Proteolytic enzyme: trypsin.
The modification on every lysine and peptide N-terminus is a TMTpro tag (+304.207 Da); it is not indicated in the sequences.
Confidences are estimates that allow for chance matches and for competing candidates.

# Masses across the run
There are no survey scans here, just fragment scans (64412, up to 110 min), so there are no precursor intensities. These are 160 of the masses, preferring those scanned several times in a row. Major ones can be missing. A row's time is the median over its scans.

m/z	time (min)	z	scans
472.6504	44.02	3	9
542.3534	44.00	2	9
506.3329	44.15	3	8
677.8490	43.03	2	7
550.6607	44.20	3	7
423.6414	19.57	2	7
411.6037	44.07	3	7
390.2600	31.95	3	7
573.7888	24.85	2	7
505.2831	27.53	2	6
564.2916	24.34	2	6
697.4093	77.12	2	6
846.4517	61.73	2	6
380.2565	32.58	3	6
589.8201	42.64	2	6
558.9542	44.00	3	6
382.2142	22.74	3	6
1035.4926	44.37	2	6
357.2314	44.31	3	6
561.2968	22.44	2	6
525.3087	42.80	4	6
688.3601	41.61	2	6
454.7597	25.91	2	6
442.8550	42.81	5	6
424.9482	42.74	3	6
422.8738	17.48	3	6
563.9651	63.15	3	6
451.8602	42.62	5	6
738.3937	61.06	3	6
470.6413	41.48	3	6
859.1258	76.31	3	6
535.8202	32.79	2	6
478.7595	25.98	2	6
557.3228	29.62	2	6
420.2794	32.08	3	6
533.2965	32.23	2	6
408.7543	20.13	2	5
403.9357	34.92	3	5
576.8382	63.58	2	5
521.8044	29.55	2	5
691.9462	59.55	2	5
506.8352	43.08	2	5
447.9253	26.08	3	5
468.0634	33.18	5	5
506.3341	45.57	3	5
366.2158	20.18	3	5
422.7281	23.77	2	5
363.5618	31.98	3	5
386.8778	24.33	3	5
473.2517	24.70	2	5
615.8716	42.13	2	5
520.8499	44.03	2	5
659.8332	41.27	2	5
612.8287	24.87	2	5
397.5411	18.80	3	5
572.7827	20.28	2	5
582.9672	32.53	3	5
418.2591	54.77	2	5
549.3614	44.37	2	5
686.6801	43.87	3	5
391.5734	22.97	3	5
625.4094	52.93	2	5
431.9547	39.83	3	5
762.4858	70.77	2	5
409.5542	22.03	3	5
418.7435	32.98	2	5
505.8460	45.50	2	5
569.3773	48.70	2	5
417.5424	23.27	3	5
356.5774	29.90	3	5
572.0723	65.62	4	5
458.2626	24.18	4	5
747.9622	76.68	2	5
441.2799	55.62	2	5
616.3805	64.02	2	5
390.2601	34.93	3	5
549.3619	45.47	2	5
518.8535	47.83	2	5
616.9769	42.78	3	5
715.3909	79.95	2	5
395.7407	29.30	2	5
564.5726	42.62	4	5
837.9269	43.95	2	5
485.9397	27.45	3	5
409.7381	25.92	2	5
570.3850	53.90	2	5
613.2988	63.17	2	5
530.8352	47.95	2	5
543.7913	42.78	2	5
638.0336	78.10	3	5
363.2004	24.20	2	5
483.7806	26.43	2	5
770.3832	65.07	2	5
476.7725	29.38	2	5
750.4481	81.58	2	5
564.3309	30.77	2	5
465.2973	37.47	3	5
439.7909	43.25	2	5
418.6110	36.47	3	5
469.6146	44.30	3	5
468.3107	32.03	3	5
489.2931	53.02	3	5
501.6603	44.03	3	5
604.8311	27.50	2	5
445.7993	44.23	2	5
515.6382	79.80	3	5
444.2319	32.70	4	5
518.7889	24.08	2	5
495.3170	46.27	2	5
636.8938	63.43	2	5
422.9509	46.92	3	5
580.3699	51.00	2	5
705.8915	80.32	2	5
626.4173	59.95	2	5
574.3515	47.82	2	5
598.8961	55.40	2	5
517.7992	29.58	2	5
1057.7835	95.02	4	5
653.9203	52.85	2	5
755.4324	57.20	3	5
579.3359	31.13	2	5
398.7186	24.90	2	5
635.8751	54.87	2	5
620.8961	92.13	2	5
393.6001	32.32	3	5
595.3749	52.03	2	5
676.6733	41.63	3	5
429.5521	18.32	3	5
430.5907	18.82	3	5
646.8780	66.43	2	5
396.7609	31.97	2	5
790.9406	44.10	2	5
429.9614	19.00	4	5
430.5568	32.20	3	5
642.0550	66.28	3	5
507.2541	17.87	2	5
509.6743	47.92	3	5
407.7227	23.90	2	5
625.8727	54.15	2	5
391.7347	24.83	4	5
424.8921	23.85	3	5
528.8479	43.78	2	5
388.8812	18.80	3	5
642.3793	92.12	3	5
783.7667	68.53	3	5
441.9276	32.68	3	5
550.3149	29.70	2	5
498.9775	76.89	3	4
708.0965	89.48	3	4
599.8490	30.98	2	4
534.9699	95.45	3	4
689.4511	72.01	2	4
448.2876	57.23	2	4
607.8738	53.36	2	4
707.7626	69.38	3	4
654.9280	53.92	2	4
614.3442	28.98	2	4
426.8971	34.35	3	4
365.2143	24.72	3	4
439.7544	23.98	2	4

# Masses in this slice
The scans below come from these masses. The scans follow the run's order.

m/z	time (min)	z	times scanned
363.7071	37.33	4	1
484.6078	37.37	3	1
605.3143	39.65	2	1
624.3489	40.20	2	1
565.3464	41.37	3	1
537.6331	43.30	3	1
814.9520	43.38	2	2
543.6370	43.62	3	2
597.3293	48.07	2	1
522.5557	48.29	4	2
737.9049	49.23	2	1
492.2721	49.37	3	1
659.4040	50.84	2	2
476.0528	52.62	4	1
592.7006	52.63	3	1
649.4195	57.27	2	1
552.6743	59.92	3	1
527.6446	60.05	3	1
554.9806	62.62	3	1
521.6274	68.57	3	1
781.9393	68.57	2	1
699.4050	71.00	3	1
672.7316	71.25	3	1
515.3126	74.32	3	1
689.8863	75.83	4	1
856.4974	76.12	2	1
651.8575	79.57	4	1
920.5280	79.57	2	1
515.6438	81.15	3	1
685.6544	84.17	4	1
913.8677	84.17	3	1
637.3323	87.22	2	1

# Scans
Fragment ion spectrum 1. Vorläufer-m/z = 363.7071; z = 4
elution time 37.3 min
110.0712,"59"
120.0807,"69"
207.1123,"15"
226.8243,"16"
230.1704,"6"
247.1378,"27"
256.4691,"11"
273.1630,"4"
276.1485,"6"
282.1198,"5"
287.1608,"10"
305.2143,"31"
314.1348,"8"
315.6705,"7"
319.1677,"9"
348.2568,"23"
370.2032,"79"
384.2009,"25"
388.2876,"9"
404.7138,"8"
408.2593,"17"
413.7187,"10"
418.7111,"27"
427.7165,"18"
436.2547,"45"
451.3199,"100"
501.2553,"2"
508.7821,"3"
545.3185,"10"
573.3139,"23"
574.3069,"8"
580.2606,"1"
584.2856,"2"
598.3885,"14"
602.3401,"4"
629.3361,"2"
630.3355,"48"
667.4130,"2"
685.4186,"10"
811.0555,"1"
Candidates:
#1 MHGHSFK | high
Fragment ions: {"451.3199": "y1", "120.0807": "immonium F", "110.0712": "immonium H", "630.3355": "b3", "436.2547": "b1", "305.2143": "whole tag", "418.7111": "b5-H2O++", "384.2009": "b4++", "573.3139": "b2", "427.7165": "b5++", "408.2593": "a1", "598.3885": "y2", "256.4691": "b4+++", "287.1608": "b2++", "685.4186": "y3", "545.3185": "a2", "315.6705": "b3++", "282.1198": "internal-GHS", "602.3401": "a3", "508.7821": "y6++", "501.2553": "b6++", "667.4130": "y3-H2O"}

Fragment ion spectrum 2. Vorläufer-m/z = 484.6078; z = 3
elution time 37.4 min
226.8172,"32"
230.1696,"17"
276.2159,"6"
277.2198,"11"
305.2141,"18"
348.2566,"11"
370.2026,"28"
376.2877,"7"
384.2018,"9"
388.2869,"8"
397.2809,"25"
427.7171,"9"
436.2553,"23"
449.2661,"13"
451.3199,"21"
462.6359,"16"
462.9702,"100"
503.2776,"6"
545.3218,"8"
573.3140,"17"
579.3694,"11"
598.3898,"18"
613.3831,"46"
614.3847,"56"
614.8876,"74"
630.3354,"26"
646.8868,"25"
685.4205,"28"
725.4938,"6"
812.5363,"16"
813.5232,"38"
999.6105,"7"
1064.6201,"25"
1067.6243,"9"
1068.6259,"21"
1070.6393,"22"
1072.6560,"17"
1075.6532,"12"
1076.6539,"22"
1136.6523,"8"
Same neutral mass as scan 1, at another charge and at about the same time. Shared peaks include that scan's b1, b2, b3, b4++, b5++, y1, y2 and y3.
Candidates:
#1 MHGHSFK | high
Fragment ions: {"685.4205": "y3", "630.3354": "b3", "436.2553": "b1", "451.3199": "y1", "598.3898": "y2", "305.2141": "whole tag", "573.3140": "b2", "427.7171": "b5++", "384.2018": "b4++", "545.3218": "a2"}

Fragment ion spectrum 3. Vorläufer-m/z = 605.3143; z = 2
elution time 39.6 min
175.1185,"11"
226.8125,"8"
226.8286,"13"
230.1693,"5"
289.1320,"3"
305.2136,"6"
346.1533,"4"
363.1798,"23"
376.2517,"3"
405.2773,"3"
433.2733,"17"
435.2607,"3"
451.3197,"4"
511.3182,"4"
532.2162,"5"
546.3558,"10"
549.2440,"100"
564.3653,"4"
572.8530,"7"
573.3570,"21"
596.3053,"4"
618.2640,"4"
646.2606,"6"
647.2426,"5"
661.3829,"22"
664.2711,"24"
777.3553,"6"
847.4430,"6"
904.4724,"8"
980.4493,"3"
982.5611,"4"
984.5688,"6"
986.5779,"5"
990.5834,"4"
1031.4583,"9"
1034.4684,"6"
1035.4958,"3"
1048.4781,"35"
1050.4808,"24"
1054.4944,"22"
Candidates:
#1 QLN[+0.9840]GEGMR | high
Fragment ions: {"549.2440": "y5", "664.2711": "y6", "363.1798": "y3", "661.3829": "b3", "433.2733": "b1", "175.1185": "y1", "546.3558": "b2", "904.4724": "b6", "847.4430": "b5", "305.2136": "whole tag", "646.2606": "y6-H2O", "777.3553": "y7", "647.2426": "y6-NH3", "532.2162": "y5-NH3", "346.1533": "y3-NH3", "596.3053": "precursor-H2O++", "405.2773": "a1", "289.1320": "y2-NH3"}

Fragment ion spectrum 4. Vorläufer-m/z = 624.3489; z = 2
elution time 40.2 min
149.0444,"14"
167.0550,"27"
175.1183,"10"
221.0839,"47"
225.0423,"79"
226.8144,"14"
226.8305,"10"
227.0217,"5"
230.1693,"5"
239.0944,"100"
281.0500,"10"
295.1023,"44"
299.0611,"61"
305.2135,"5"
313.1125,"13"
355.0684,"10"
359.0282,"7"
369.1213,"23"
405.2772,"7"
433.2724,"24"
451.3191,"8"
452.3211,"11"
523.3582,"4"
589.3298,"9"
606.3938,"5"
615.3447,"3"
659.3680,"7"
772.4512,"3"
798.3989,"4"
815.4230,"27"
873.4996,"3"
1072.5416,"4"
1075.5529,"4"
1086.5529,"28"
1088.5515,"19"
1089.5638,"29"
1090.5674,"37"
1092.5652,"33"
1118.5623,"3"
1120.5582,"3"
Candidates:
#1 QPELTAER | fairly high
Fragment ions: {"815.4230": "y7", "433.2724": "b1", "175.1183": "y1", "589.3298": "y5", "659.3680": "b3", "405.2772": "a1", "305.2135": "whole tag", "798.3989": "y7-NH3", "772.4512": "b4", "873.4996": "b5", "615.3447": "precursor-H2O++"}

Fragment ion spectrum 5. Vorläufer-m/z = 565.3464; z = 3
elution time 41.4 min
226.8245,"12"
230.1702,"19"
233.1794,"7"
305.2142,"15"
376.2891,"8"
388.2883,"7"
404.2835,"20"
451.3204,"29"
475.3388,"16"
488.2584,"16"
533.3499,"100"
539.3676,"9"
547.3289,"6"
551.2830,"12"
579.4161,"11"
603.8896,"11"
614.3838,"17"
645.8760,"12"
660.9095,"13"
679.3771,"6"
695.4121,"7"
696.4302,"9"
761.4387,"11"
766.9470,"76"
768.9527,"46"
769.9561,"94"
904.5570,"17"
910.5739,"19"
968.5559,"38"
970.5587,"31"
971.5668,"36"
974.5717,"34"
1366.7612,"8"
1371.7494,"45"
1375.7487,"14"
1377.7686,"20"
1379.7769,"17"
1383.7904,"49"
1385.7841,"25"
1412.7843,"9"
Candidates:
#1 VLKQENAQR | fairly high
Fragment ions: {"404.2835": "b1", "475.3388": "b3++", "488.2584": "y4", "305.2142": "whole tag", "660.9095": "b6++", "645.8760": "y8++", "603.8896": "b5++", "539.3676": "b4++", "696.4302": "b7++", "376.2891": "a1"}

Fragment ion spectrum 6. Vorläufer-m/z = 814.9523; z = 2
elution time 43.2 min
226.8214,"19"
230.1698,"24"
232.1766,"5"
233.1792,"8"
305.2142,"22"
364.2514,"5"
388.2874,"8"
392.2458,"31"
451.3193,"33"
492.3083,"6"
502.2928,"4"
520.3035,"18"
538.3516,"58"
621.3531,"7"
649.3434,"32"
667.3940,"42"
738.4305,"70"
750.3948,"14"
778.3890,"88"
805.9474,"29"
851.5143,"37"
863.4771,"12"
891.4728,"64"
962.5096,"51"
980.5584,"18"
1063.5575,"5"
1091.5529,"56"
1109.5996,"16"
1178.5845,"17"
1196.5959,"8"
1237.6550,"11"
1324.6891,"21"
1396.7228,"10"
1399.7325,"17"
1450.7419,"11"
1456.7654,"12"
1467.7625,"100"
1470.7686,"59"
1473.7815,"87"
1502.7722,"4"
Candidates:
#1 SQEEIAESK | high
Fragment ions: {"778.3890": "b4", "738.4305": "y4", "891.4728": "b5", "538.3516": "y2", "1091.5529": "b7", "962.5096": "b6", "667.3940": "y3", "851.5143": "y5", "451.3193": "y1", "649.3434": "b3", "392.2458": "b1", "805.9474": "precursor-H2O++", "305.2142": "whole tag", "980.5584": "y6", "520.3035": "b2", "1178.5845": "b8", "1109.5996": "y7", "750.3948": "a4", "863.4771": "a5", "1237.6550": "y8", "621.3531": "a3", "492.3083": "a2", "1063.5575": "a7", "364.2514": "a1", "502.2928": "b2-H2O"}

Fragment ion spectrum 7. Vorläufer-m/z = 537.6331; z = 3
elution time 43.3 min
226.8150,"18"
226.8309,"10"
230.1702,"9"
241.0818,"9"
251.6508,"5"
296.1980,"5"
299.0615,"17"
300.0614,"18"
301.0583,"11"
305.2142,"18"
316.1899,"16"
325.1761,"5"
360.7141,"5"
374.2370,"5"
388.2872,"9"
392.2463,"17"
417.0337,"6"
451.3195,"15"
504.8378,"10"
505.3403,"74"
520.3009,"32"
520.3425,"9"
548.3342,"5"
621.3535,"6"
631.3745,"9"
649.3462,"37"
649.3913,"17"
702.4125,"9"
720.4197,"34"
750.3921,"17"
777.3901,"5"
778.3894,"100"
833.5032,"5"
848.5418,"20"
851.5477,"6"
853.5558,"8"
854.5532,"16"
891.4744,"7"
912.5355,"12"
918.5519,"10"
Against scan 6, this peptide measures about 18.01 Da lighter. The peaks in common include that scan's b1, b2, b3, b4, b5 and y1. Moved by the same mass: scan 6's y2 to 520.3425, y4 to 720.4197, y5 to 833.5032.
Candidates:
#1 SQEEIAES[-18.0106]K | medium
#2 SQEEIAE[-18.0106]SK | very low
Localization is not certain.
Fragment ions, assuming the first: {"778.3894": "b4", "649.3462": "b3", "720.4197": "y4", "520.3009": "b2", "305.2142": "whole tag", "392.2463": "b1", "750.3921": "a4", "316.1899": "y3-H2O++", "451.3195": "y1", "520.3425": "y2", "702.4125": "y4-H2O", "631.3745": "y3-H2O", "891.4744": "b5", "621.3535": "a3", "360.7141": "y4++", "833.5032": "y5"}

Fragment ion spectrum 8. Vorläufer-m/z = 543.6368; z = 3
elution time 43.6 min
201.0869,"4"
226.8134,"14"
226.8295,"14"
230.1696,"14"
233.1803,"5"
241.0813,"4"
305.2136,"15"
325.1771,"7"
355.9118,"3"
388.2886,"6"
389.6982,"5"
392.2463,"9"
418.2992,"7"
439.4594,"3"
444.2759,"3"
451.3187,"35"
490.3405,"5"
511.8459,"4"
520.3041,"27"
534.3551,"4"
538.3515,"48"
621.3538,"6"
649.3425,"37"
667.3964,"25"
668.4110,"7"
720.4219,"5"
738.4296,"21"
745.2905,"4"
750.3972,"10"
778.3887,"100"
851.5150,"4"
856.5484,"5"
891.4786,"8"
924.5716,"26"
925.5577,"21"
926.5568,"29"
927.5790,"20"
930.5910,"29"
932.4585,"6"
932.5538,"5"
Same neutral mass as scan 6, at another charge and at about the same time. Shared peaks include that scan's b3, b4, b5, y1, y2, y3, y4 and y5.
Candidates:
#1 SQEEIAESK | high
Fragment ions: {"778.3887": "b4", "538.3515": "y2", "649.3425": "b3", "451.3187": "y1", "520.3041": "b2", "667.3964": "y3", "738.4296": "y4", "305.2136": "whole tag", "750.3972": "a4", "392.2463": "b1", "891.4786": "b5", "621.3538": "a3", "720.4219": "y4-H2O", "201.0869": "internal-AE", "851.5150": "y5"}

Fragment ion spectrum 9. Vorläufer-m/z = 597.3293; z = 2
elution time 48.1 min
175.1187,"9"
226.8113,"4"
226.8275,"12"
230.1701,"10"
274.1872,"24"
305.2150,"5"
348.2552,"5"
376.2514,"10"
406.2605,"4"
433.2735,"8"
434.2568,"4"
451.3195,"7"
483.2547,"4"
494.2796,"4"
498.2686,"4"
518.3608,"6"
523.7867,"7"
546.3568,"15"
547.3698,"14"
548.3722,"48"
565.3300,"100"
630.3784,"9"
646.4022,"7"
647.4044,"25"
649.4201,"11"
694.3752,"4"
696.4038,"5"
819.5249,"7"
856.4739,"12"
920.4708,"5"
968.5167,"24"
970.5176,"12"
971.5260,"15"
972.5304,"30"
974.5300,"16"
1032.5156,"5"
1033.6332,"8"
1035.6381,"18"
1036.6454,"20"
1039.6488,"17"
Candidates:
#1 EM[+15.9949]LPEVR | fairly high
Fragment ions: {"565.3300": "precursor-CH4SO++", "274.1872": "y2", "856.4739": "b5-CH4SO", "630.3784": "b3-CH4SO", "175.1187": "y1", "696.4038": "y6-CH4SO", "305.2150": "whole tag", "920.4708": "b5", "483.2547": "y4-NH3", "694.3752": "b3", "434.2568": "b1", "406.2605": "a1"}

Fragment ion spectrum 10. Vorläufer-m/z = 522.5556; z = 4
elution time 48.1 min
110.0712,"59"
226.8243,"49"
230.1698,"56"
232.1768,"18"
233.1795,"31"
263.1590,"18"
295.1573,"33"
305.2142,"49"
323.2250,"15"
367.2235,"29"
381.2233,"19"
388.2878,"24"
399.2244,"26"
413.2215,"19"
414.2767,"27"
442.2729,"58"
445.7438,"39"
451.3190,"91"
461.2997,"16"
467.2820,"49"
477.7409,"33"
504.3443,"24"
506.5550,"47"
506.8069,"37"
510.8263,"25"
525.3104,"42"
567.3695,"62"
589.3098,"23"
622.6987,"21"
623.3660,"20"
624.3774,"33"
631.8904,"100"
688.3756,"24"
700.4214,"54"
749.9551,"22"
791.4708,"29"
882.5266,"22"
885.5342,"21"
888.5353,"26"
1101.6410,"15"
Candidates:
#1 HM[+15.9949]VHELVSNLRK | high
Fragment ions: {"631.8904": "y8++", "451.3190": "y1", "567.3695": "y7++", "110.0712": "immonium H", "442.2729": "b1", "700.4214": "y9++", "305.2142": "whole tag", "467.2820": "y9+++", "506.5550": "precursor-CH4SO++++", "525.3104": "b2-CH4SO", "506.8069": "precursor-CH4SO++++ iso1", "477.7409": "b5++", "624.3774": "b3-CH4SO", "295.1573": "b2++", "414.2767": "a1", "510.8263": "y6++", "688.3756": "b3", "589.3098": "b2", "749.9551": "y10++", "413.2215": "b4++"}

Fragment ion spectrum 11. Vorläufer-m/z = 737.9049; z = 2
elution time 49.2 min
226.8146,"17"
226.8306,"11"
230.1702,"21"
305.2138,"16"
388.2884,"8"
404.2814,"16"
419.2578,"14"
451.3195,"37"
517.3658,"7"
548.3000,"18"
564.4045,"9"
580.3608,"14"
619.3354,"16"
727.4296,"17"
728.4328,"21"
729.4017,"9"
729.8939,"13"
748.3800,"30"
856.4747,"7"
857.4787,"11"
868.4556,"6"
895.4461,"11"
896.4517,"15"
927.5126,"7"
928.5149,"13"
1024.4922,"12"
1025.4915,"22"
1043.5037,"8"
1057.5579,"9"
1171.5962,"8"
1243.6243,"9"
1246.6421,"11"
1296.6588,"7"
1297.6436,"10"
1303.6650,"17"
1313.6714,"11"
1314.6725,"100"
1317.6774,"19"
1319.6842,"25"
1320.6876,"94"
Candidates:
#1 NEAEFEK | high
Fragment ions: {"451.3195": "y1", "748.3800": "b4", "548.3000": "b2", "727.4296": "y3", "305.2138": "whole tag", "619.3354": "b3", "419.2578": "b1", "580.3608": "y2", "1024.4922": "b6", "895.4461": "b5", "927.5126": "y5", "856.4747": "y4"}

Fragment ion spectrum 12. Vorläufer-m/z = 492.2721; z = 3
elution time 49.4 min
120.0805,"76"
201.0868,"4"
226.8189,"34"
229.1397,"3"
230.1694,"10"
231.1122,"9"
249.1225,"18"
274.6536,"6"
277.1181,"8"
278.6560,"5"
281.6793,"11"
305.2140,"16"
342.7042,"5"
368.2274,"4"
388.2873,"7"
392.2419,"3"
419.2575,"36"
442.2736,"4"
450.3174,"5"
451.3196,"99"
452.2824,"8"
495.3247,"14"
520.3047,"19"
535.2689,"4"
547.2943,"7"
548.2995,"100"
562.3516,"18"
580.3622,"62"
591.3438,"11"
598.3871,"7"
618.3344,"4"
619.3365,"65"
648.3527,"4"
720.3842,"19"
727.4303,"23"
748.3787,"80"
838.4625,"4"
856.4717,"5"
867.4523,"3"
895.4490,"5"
The same neutral mass as scan 11, at another charge and at about the same time. The peaks in common include scan 11's b2, b3, b4, b5, y1, y2, y3 and y4.
Candidates:
#1 NEAEFEK | high
Fragment ions: {"548.2995": "b2", "451.3196": "y1", "748.3787": "b4", "120.0805": "immonium F", "619.3365": "b3", "580.3622": "y2", "419.2575": "b1", "727.4303": "y3", "520.3047": "a2", "720.3842": "a4", "562.3516": "y2-H2O", "249.1225": "internal-EF-CO", "305.2140": "whole tag", "281.6793": "y2-H2O++", "591.3438": "a3", "277.1181": "internal-EF", "895.4490": "b5", "856.4717": "y4", "838.4625": "y4-H2O", "201.0868": "internal-EA", "867.4523": "a5"}

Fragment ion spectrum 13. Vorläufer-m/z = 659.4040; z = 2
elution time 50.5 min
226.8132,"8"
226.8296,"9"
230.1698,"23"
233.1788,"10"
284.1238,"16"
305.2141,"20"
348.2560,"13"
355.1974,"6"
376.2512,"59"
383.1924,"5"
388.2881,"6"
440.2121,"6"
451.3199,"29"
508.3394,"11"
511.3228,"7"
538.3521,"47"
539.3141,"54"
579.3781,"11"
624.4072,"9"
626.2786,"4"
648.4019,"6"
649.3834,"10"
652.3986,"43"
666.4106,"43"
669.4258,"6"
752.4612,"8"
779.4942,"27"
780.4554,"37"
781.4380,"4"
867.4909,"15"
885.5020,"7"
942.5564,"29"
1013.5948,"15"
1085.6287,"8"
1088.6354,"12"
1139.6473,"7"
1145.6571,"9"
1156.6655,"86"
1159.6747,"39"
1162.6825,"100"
Candidates:
#1 AYLSAGK | medium
#2 YALSAGK | very low
The peaks leave doubt about the order of one residue pair.
Fragment ions, assuming the first: {"376.2512": "b1", "539.3141": "b2", "652.3986": "b3", "666.4106": "y4", "451.3199": "y1", "942.5564": "y6", "779.4942": "y5", "305.2141": "whole tag", "867.4909": "b6", "348.2560": "a1", "579.3781": "y3", "508.3394": "y2", "649.3834": "y4-NH3", "624.4072": "a3", "511.3228": "a2", "648.4019": "y4-H2O"}

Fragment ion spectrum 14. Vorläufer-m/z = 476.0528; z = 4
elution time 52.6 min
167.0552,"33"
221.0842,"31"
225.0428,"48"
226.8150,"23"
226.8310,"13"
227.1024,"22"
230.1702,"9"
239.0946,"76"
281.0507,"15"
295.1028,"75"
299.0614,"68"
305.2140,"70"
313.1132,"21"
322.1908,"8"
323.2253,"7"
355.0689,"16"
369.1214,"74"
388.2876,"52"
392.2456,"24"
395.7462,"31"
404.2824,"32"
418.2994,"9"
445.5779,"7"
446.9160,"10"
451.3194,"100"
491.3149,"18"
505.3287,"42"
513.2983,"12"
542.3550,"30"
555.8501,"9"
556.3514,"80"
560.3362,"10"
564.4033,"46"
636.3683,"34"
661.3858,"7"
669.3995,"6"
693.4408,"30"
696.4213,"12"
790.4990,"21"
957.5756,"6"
Candidates:
#1 VSSTKPELK | high
Fragment ions: {"451.3194": "y1", "556.3514": "b5++", "305.2140": "whole tag", "564.4033": "y2", "404.2824": "b1", "693.4408": "y3", "790.4990": "y4", "491.3149": "b2", "560.3362": "b3-H2O", "661.3858": "b4-H2O", "669.3995": "b7++"}

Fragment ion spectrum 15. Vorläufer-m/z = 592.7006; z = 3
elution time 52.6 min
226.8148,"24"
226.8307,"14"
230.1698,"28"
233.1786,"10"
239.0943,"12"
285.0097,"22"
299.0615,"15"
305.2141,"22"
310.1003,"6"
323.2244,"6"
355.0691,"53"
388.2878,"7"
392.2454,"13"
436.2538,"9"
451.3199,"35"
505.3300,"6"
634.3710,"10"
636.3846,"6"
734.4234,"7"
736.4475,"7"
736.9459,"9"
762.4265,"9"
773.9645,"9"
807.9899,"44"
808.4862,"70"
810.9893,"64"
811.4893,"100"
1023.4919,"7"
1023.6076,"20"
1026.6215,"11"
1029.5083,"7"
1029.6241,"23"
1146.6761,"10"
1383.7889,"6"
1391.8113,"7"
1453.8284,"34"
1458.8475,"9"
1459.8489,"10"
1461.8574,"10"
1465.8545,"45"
Candidates:
#1 SLEQMKK | fairly high
Fragment ions: {"451.3199": "y1", "305.2141": "whole tag", "392.2454": "b1", "634.3710": "b3", "762.4265": "b4", "505.3300": "b2", "636.3846": "y5++"}

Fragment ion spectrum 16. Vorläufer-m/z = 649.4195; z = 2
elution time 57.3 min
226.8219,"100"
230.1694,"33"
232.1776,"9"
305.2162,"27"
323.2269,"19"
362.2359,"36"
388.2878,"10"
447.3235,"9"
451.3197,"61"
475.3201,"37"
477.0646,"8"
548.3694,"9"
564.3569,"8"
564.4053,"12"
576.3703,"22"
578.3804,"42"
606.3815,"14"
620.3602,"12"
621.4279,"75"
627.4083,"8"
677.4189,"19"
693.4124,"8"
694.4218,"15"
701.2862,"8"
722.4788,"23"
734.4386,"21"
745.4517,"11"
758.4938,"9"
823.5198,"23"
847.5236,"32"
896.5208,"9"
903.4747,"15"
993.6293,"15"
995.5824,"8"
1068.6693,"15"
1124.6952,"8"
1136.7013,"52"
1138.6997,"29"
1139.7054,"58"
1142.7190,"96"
Candidates:
#1 GITTGLK | high
Fragment ions: {"621.4279": "y3", "451.3197": "y1", "475.3201": "b2", "362.2359": "b1", "847.5236": "b6", "305.2162": "whole tag", "823.5198": "y5", "722.4788": "y4", "576.3703": "b3", "734.4386": "b5", "677.4189": "b4", "564.4053": "y2", "447.3235": "a2", "548.3694": "a3"}

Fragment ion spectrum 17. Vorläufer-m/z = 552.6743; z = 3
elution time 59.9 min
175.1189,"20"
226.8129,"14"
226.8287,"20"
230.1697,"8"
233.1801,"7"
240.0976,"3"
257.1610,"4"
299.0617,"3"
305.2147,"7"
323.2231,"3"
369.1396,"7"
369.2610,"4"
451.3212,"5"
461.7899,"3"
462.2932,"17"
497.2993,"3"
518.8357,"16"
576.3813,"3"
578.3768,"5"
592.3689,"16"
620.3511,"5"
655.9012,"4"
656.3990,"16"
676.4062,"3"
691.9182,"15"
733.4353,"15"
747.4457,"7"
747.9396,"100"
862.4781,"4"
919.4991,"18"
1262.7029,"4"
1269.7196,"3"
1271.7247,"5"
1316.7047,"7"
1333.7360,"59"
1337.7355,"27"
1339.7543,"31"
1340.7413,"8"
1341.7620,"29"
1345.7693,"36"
Candidates:
#1 KGELFQAVR | high
Fragment ions: {"175.1189": "y1", "919.4991": "y8", "462.2932": "b3++", "518.8357": "b4++", "656.3990": "b6++", "592.3689": "b5++", "691.9182": "b7++", "733.4353": "y6", "305.2147": "whole tag", "620.3511": "y5", "862.4781": "y7", "369.2610": "b1++", "257.1610": "y2-NH3"}

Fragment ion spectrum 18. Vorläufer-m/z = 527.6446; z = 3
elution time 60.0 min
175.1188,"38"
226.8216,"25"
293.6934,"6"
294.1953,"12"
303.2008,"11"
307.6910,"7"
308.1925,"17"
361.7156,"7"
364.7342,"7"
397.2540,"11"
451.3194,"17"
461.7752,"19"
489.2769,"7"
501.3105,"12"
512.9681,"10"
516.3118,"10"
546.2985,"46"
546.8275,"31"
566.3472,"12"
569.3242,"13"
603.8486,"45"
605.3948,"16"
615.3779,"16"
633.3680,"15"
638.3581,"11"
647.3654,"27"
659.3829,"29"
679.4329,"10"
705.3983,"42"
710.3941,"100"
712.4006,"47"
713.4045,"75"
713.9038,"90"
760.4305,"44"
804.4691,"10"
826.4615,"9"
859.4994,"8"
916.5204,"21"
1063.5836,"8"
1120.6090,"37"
Candidates:
#1 RGFGVTLGNSLR | high
Fragment ions: {"546.2985": "y5", "603.8486": "b9++", "760.4305": "y7", "705.3983": "b4-NH3", "175.1188": "y1", "1120.6090": "y11", "546.8275": "b8++", "659.3829": "y6", "647.3654": "b10++", "916.5204": "y9", "461.7752": "b6++", "501.3105": "b2-NH3", "638.3581": "b10-H2O++", "804.4691": "b5-NH3", "1063.5836": "y10", "859.4994": "y8", "361.7156": "b4++", "489.2769": "y4"}

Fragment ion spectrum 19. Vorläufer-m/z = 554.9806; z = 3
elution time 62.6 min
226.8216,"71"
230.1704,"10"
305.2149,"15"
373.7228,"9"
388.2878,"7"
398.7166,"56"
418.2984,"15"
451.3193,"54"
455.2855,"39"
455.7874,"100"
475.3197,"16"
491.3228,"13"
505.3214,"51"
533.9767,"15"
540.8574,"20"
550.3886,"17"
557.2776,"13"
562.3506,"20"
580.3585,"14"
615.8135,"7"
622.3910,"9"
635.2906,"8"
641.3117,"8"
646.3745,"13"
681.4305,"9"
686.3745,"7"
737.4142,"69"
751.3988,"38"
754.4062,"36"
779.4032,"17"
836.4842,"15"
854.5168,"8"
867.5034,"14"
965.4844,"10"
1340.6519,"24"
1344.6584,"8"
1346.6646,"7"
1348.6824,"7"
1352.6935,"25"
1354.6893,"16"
Candidates:
#1 GRYDWMVK | high
Fragment ions: {"398.7166": "b4++", "451.3193": "y1", "779.4032": "b4-NH3", "550.3886": "y2", "305.2149": "whole tag", "867.5034": "y4", "557.2776": "b6++", "965.4844": "b5-NH3", "681.4305": "y3"}

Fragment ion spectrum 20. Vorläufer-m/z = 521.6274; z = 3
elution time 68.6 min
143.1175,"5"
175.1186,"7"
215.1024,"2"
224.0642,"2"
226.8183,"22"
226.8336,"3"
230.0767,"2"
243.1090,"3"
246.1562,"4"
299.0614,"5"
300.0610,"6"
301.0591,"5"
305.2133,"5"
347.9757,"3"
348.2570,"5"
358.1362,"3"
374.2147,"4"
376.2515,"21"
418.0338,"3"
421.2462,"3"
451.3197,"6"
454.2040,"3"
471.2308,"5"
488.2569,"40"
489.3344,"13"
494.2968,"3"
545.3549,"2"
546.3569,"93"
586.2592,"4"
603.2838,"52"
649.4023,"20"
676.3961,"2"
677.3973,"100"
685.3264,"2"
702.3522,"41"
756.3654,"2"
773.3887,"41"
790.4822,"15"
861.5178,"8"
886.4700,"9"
Candidates:
#1 ALGMLAVDNQAR | high
Fragment ions: {"677.3973": "b4", "546.3569": "b3", "603.2838": "y5", "702.3522": "y6", "773.3887": "y7", "488.2569": "y4", "376.2515": "b1", "649.4023": "a4", "790.4822": "b5", "489.3344": "b2", "886.4700": "y8", "861.5178": "b6", "175.1186": "y1", "348.2570": "a1", "305.2133": "whole tag", "471.2308": "y4-NH3", "374.2147": "y3", "586.2592": "y5-NH3", "246.1562": "y2", "358.1362": "internal-DNQ", "243.1090": "internal-NQ", "756.3654": "y7-NH3", "685.3264": "y6-NH3", "230.0767": "internal-DN", "215.1024": "internal-VD"}

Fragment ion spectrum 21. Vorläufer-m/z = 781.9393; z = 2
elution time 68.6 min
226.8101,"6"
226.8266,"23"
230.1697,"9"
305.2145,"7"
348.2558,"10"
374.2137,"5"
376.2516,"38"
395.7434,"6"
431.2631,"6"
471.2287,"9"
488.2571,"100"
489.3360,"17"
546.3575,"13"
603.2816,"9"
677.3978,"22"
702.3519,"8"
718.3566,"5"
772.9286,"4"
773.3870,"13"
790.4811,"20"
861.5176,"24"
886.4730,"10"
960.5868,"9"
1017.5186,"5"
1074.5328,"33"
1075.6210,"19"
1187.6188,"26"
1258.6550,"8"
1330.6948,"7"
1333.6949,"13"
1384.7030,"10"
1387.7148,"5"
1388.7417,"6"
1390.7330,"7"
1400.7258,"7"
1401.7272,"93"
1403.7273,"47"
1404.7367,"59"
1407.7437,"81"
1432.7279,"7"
The same neutral mass as scan 20, at another charge and at about the same time. Recurring here: that scan's b5, b6, y3, y4, y5, y6, y7 and y8.
Candidates:
#1 ALGMLAVDNQAR | fairly high
Fragment ions: {"488.2571": "y4", "376.2516": "b1", "1074.5328": "y10", "1187.6188": "y11", "861.5176": "b6", "677.3978": "b4", "790.4811": "b5", "1075.6210": "b8", "489.3360": "b2", "773.3870": "y7", "546.3575": "b3", "886.4730": "y8", "348.2558": "a1", "603.2816": "y5", "471.2287": "y4-NH3", "960.5868": "b7", "702.3519": "y6", "305.2145": "whole tag", "1388.7417": "b11", "1017.5186": "y9", "374.2137": "y3", "772.9286": "precursor-H2O++"}

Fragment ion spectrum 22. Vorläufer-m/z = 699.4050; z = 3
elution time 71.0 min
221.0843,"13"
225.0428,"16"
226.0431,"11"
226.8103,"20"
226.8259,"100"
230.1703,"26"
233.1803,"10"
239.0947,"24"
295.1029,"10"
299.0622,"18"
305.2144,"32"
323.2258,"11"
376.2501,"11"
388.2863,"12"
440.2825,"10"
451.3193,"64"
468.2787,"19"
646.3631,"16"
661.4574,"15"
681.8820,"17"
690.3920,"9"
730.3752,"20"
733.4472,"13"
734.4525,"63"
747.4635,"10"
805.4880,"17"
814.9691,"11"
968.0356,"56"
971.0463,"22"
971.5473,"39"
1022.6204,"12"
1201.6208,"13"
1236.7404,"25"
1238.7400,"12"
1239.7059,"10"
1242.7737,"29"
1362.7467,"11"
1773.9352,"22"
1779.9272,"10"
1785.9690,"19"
Candidates:
#1 YFDEKAPWK | high
Fragment ions: {"451.3193": "y1", "734.4525": "y3", "305.2144": "whole tag", "730.3752": "b3", "468.2787": "b1", "681.8820": "b6++", "805.4880": "y4", "646.3631": "b5++", "814.9691": "y8++", "1362.7467": "b6", "440.2825": "a1"}

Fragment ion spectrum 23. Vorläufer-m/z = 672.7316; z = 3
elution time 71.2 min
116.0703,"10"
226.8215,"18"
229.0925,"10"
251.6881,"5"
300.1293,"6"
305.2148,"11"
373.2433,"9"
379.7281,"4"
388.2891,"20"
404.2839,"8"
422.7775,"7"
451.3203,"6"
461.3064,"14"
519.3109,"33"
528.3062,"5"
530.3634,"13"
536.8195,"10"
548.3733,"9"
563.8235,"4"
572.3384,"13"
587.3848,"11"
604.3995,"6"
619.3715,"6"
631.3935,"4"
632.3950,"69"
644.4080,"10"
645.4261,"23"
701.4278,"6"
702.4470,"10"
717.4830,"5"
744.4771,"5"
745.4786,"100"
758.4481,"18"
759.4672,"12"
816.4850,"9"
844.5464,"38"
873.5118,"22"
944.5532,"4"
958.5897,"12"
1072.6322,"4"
Candidates:
#1 VDILVNNAGGGGPKP | high
Fragment ions: {"745.4786": "b4", "632.3950": "b3", "844.5464": "b5", "519.3109": "b2", "645.4261": "y3", "873.5118": "y7", "530.3634": "y2-H2O", "759.4672": "y5", "958.5897": "b6", "305.2148": "whole tag", "587.3848": "internal-GPK", "644.4080": "internal-GGPK", "229.0925": "internal-NN", "702.4470": "y4", "116.0703": "y1", "816.4850": "y6", "548.3733": "y2", "404.2839": "b1", "604.3995": "a3", "300.1293": "internal-NNA", "717.4830": "a4", "944.5532": "y8", "1072.6322": "b7"}

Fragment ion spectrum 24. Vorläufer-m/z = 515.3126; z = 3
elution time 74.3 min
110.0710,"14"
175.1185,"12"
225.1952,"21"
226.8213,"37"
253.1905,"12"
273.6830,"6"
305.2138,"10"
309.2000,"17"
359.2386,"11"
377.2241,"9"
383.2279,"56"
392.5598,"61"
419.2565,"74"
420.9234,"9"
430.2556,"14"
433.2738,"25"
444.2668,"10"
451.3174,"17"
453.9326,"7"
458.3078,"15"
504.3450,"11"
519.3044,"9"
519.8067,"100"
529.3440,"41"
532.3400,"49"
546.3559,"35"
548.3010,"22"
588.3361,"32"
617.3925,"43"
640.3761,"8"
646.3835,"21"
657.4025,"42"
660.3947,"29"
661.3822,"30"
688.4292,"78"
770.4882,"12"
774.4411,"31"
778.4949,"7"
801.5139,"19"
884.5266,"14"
Candidates:
#1 NLQNLQAVLAR | high
Fragment ions: {"419.2565": "b1", "532.3400": "b2", "657.4025": "y6", "529.3440": "y5", "774.4411": "b4", "660.3947": "b3", "458.3078": "y4", "884.5266": "y8", "770.4882": "y7", "175.1185": "y1", "359.2386": "y3", "504.3450": "a2", "305.2138": "whole tag", "640.3761": "y6-NH3"}

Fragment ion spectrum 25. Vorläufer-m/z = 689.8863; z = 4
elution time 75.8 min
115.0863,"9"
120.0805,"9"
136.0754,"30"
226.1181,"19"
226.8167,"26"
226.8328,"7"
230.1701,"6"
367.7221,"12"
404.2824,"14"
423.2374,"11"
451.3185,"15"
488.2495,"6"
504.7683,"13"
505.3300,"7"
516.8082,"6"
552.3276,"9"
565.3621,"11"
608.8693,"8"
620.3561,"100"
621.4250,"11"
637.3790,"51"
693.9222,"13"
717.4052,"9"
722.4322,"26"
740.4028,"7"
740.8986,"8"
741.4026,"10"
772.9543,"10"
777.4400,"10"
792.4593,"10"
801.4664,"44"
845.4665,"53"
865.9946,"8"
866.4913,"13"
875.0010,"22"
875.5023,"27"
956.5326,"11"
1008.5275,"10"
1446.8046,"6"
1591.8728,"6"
Candidates:
#1 VTDPQYFGTGLGIAVRPDNK | high
Fragment ions: {"620.3561": "b3", "845.4665": "b5", "637.3790": "y9++", "801.4664": "y13++", "136.0754": "immonium Y", "875.5023": "y14++ iso1", "722.4322": "y11++", "875.0010": "y14++", "226.1181": "internal-PQ", "451.3185": "y1", "404.2824": "b1", "866.4913": "y14-NH3++", "693.9222": "y10++", "565.3621": "y2", "956.5326": "y15++", "772.9543": "y12++", "792.4593": "y13-H2O++", "777.4400": "y4", "1008.5275": "b6", "717.4052": "b4", "552.3276": "y7++", "120.0805": "immonium F", "865.9946": "y14-H2O++", "608.8693": "y8++", "505.3300": "b2", "516.8082": "y6++"}

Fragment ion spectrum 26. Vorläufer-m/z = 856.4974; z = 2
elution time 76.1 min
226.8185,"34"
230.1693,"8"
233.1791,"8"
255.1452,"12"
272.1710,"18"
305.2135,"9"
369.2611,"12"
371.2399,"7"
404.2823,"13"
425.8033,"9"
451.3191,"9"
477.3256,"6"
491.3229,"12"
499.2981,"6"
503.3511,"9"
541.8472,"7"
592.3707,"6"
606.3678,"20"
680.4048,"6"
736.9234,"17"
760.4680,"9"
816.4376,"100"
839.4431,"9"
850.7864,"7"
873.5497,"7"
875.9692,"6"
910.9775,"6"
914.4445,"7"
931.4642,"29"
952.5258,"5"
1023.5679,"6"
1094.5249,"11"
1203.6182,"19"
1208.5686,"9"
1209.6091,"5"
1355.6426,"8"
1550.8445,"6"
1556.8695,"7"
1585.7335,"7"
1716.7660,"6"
Candidates:
#1 VVWAIGSEDK | fairly high
Fragment ions: {"404.2823": "b1", "503.3511": "b2", "305.2135": "whole tag", "839.4431": "y5", "451.3191": "y1", "760.4680": "b4", "873.5497": "b5", "1023.5679": "y7", "952.5258": "y6"}

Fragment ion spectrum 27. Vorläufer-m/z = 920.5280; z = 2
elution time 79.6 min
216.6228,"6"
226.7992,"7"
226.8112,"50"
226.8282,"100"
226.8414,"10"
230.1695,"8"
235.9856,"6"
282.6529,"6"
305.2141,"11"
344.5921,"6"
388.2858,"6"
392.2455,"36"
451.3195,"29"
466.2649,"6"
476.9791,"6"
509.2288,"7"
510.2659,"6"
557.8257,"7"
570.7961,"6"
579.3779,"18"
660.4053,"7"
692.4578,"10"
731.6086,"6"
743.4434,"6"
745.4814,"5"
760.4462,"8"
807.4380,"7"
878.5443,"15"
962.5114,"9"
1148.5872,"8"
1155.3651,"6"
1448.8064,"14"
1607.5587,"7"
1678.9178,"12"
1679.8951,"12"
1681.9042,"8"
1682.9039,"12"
Candidates:
#1 SPGTLSDWLQK | high
Fragment ions: {"392.2455": "b1", "451.3195": "y1", "579.3779": "y2", "878.5443": "y4", "1448.8064": "y10", "305.2141": "whole tag", "692.4578": "y3", "962.5114": "b7", "1148.5872": "b8", "760.4462": "b5"}

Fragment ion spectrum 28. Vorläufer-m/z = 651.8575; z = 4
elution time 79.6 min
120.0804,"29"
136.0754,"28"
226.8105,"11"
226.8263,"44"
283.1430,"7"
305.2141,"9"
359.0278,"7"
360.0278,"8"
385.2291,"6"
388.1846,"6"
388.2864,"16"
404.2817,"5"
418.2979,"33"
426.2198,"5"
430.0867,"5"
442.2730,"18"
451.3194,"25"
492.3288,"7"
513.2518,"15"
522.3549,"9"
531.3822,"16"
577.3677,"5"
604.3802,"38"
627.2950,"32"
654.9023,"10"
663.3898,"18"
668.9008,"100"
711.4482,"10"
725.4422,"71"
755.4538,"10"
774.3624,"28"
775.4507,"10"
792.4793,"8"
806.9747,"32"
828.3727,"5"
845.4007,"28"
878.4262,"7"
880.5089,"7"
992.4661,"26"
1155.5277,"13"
Candidates:
#1 ILEDKELYFAFNSHNR | high
Fragment ions: {"668.9008": "b6++", "725.4422": "b7++", "604.3802": "b5++", "418.2979": "b1", "806.9747": "b8++", "627.2950": "y5", "120.0804": "immonium F", "845.4007": "y7", "136.0754": "immonium Y", "774.3624": "y6", "992.4661": "y8", "531.3822": "b2", "513.2518": "y4", "1155.5277": "y9", "775.4507": "b4", "305.2141": "whole tag", "880.5089": "b9++", "426.2198": "y3", "828.3727": "y7-NH3"}

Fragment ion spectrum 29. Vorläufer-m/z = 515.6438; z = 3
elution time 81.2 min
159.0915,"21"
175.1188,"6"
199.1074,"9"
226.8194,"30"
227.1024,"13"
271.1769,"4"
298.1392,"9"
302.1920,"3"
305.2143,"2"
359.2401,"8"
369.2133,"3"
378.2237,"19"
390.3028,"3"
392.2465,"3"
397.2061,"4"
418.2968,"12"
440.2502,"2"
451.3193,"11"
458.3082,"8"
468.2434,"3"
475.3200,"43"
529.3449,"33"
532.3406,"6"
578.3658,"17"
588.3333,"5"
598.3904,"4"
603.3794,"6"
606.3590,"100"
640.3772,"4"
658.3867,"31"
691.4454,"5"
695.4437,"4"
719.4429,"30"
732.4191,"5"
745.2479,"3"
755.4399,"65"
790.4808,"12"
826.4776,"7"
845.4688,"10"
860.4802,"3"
Candidates:
#1 IGMIAPEAVALR | high
Fragment ions: {"606.3590": "b3", "755.4399": "y7", "475.3200": "b2", "529.3449": "y5", "658.3867": "y6", "719.4429": "b4", "378.2237": "y7++", "578.3658": "a3", "227.1024": "internal-PE", "418.2968": "b1", "790.4808": "b5", "199.1074": "internal-PE-CO", "298.1392": "internal-APE", "458.3082": "y4", "359.2401": "y3", "826.4776": "y8", "175.1188": "y1", "691.4454": "a4", "397.2061": "internal-PEAV", "640.3772": "y6-H2O", "271.1769": "y2-NH3", "390.3028": "a1", "468.2434": "internal-PEAVA", "305.2143": "whole tag"}

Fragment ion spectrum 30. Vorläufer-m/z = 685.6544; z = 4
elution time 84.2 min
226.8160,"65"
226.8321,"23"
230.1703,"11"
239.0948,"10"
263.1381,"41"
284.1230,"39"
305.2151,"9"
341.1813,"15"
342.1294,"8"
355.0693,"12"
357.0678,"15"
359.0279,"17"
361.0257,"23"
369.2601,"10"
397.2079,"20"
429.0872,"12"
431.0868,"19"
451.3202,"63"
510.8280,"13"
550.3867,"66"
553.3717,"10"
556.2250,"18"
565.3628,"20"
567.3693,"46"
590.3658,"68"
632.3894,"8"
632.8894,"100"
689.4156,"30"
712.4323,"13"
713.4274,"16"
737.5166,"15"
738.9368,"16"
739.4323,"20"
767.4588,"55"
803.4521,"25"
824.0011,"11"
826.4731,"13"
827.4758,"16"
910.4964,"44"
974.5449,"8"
Candidates:
#1 KPWIMPDEVDVATVVK | high
Fragment ions: {"632.8894": "b5++", "550.3867": "y2", "451.3202": "y1", "567.3693": "b4++", "910.4964": "b10++", "803.4521": "b8++", "739.4323": "b7++ iso1", "556.2250": "internal-PDEVD", "738.9368": "b7++", "737.5166": "b1", "510.8280": "b3++", "369.2601": "b1++", "305.2151": "whole tag", "342.1294": "internal-PDE"}

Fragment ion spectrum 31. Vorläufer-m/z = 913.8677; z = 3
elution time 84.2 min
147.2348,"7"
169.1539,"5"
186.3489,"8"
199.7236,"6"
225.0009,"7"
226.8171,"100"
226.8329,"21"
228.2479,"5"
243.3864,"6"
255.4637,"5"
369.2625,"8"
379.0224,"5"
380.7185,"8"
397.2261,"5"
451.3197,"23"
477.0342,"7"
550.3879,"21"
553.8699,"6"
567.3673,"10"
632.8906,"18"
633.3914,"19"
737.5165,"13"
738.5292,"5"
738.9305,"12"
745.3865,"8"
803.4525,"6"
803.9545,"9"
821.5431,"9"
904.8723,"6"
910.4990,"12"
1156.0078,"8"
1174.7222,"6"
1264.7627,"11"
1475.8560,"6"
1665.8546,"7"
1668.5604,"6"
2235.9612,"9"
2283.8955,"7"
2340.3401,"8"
The same neutral mass as scan 30, in a different charge state and at about the same time. Shared peaks include that scan's b1++, b4++, b5++, b7++, b8++, b10++, y1 and y2.
Candidates:
#1 KPWIMPDEVDVATVVK | high
Fragment ions: {"451.3197": "y1", "550.3879": "y2", "633.3914": "b5++ iso1", "632.8906": "b5++", "737.5165": "b1", "910.4990": "b10++", "738.9305": "b7++", "1264.7627": "b5", "567.3673": "b4++", "803.9545": "b8++ iso1", "821.5431": "y5", "369.2625": "b1++", "803.4525": "b8++", "397.2261": "internal-PWI"}

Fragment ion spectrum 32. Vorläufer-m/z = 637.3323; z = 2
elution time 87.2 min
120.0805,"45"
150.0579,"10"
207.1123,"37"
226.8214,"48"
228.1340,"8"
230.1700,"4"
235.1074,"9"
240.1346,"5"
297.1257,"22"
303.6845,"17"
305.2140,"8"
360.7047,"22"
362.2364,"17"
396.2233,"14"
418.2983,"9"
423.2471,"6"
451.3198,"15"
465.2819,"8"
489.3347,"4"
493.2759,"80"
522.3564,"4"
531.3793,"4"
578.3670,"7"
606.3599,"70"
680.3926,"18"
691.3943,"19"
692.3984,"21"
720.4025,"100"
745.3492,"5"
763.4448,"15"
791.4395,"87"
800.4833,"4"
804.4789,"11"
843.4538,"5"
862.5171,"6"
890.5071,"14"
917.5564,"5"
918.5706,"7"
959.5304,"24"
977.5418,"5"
Candidates:
#1 GMINAVSFM | high
Fragment ions: {"720.4025": "b4", "791.4395": "b5", "493.2759": "b2", "606.3599": "b3", "120.0805": "immonium F", "207.1123": "internal-SF-CO", "959.5304": "b7-H2O", "297.1257": "y2", "362.2364": "b1", "763.4448": "a5", "890.5071": "b6", "150.0579": "y1", "235.1074": "internal-SF", "228.1340": "internal-IN", "465.2819": "a2", "305.2140": "whole tag", "578.3670": "a3", "862.5171": "a6", "977.5418": "b7"}

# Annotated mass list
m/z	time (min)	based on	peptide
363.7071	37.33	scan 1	MHGHSFK
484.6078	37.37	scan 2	MHGHSFK
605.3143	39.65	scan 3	QLN[+0.9840]GEGMR
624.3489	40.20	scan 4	QPELTAER
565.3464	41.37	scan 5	VLKQENAQR
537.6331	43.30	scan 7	SQEEIAES[-18.0106]K (site uncertain)
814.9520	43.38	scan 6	SQEEIAESK
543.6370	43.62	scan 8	SQEEIAESK
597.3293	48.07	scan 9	EM[+15.9949]LPEVR
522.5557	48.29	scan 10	HM[+15.9949]VHELVSNLRK
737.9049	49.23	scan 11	NEAEFEK
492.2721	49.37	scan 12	NEAEFEK
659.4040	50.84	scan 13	AYLSAGK (uncertain)
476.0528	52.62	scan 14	VSSTKPELK
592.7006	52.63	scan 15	SLEQMKK
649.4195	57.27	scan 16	GITTGLK
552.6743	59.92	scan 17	KGELFQAVR
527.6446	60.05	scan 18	RGFGVTLGNSLR
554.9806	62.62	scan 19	GRYDWMVK
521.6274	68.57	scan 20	ALGMLAVDNQAR
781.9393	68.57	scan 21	ALGMLAVDNQAR
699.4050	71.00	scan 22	YFDEKAPWK
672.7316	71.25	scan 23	VDILVNNAGGGGPKP
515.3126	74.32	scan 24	NLQNLQAVLAR
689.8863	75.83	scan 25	VTDPQYFGTGLGIAVRPDNK
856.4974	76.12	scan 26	VVWAIGSEDK
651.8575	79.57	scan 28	ILEDKELYFAFNSHNR
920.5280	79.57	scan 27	SPGTLSDWLQK
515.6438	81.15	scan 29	IGMIAPEAVALR
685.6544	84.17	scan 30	KPWIMPDEVDVATVVK
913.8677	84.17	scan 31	KPWIMPDEVDVATVVK
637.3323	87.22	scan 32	GMINAVSFM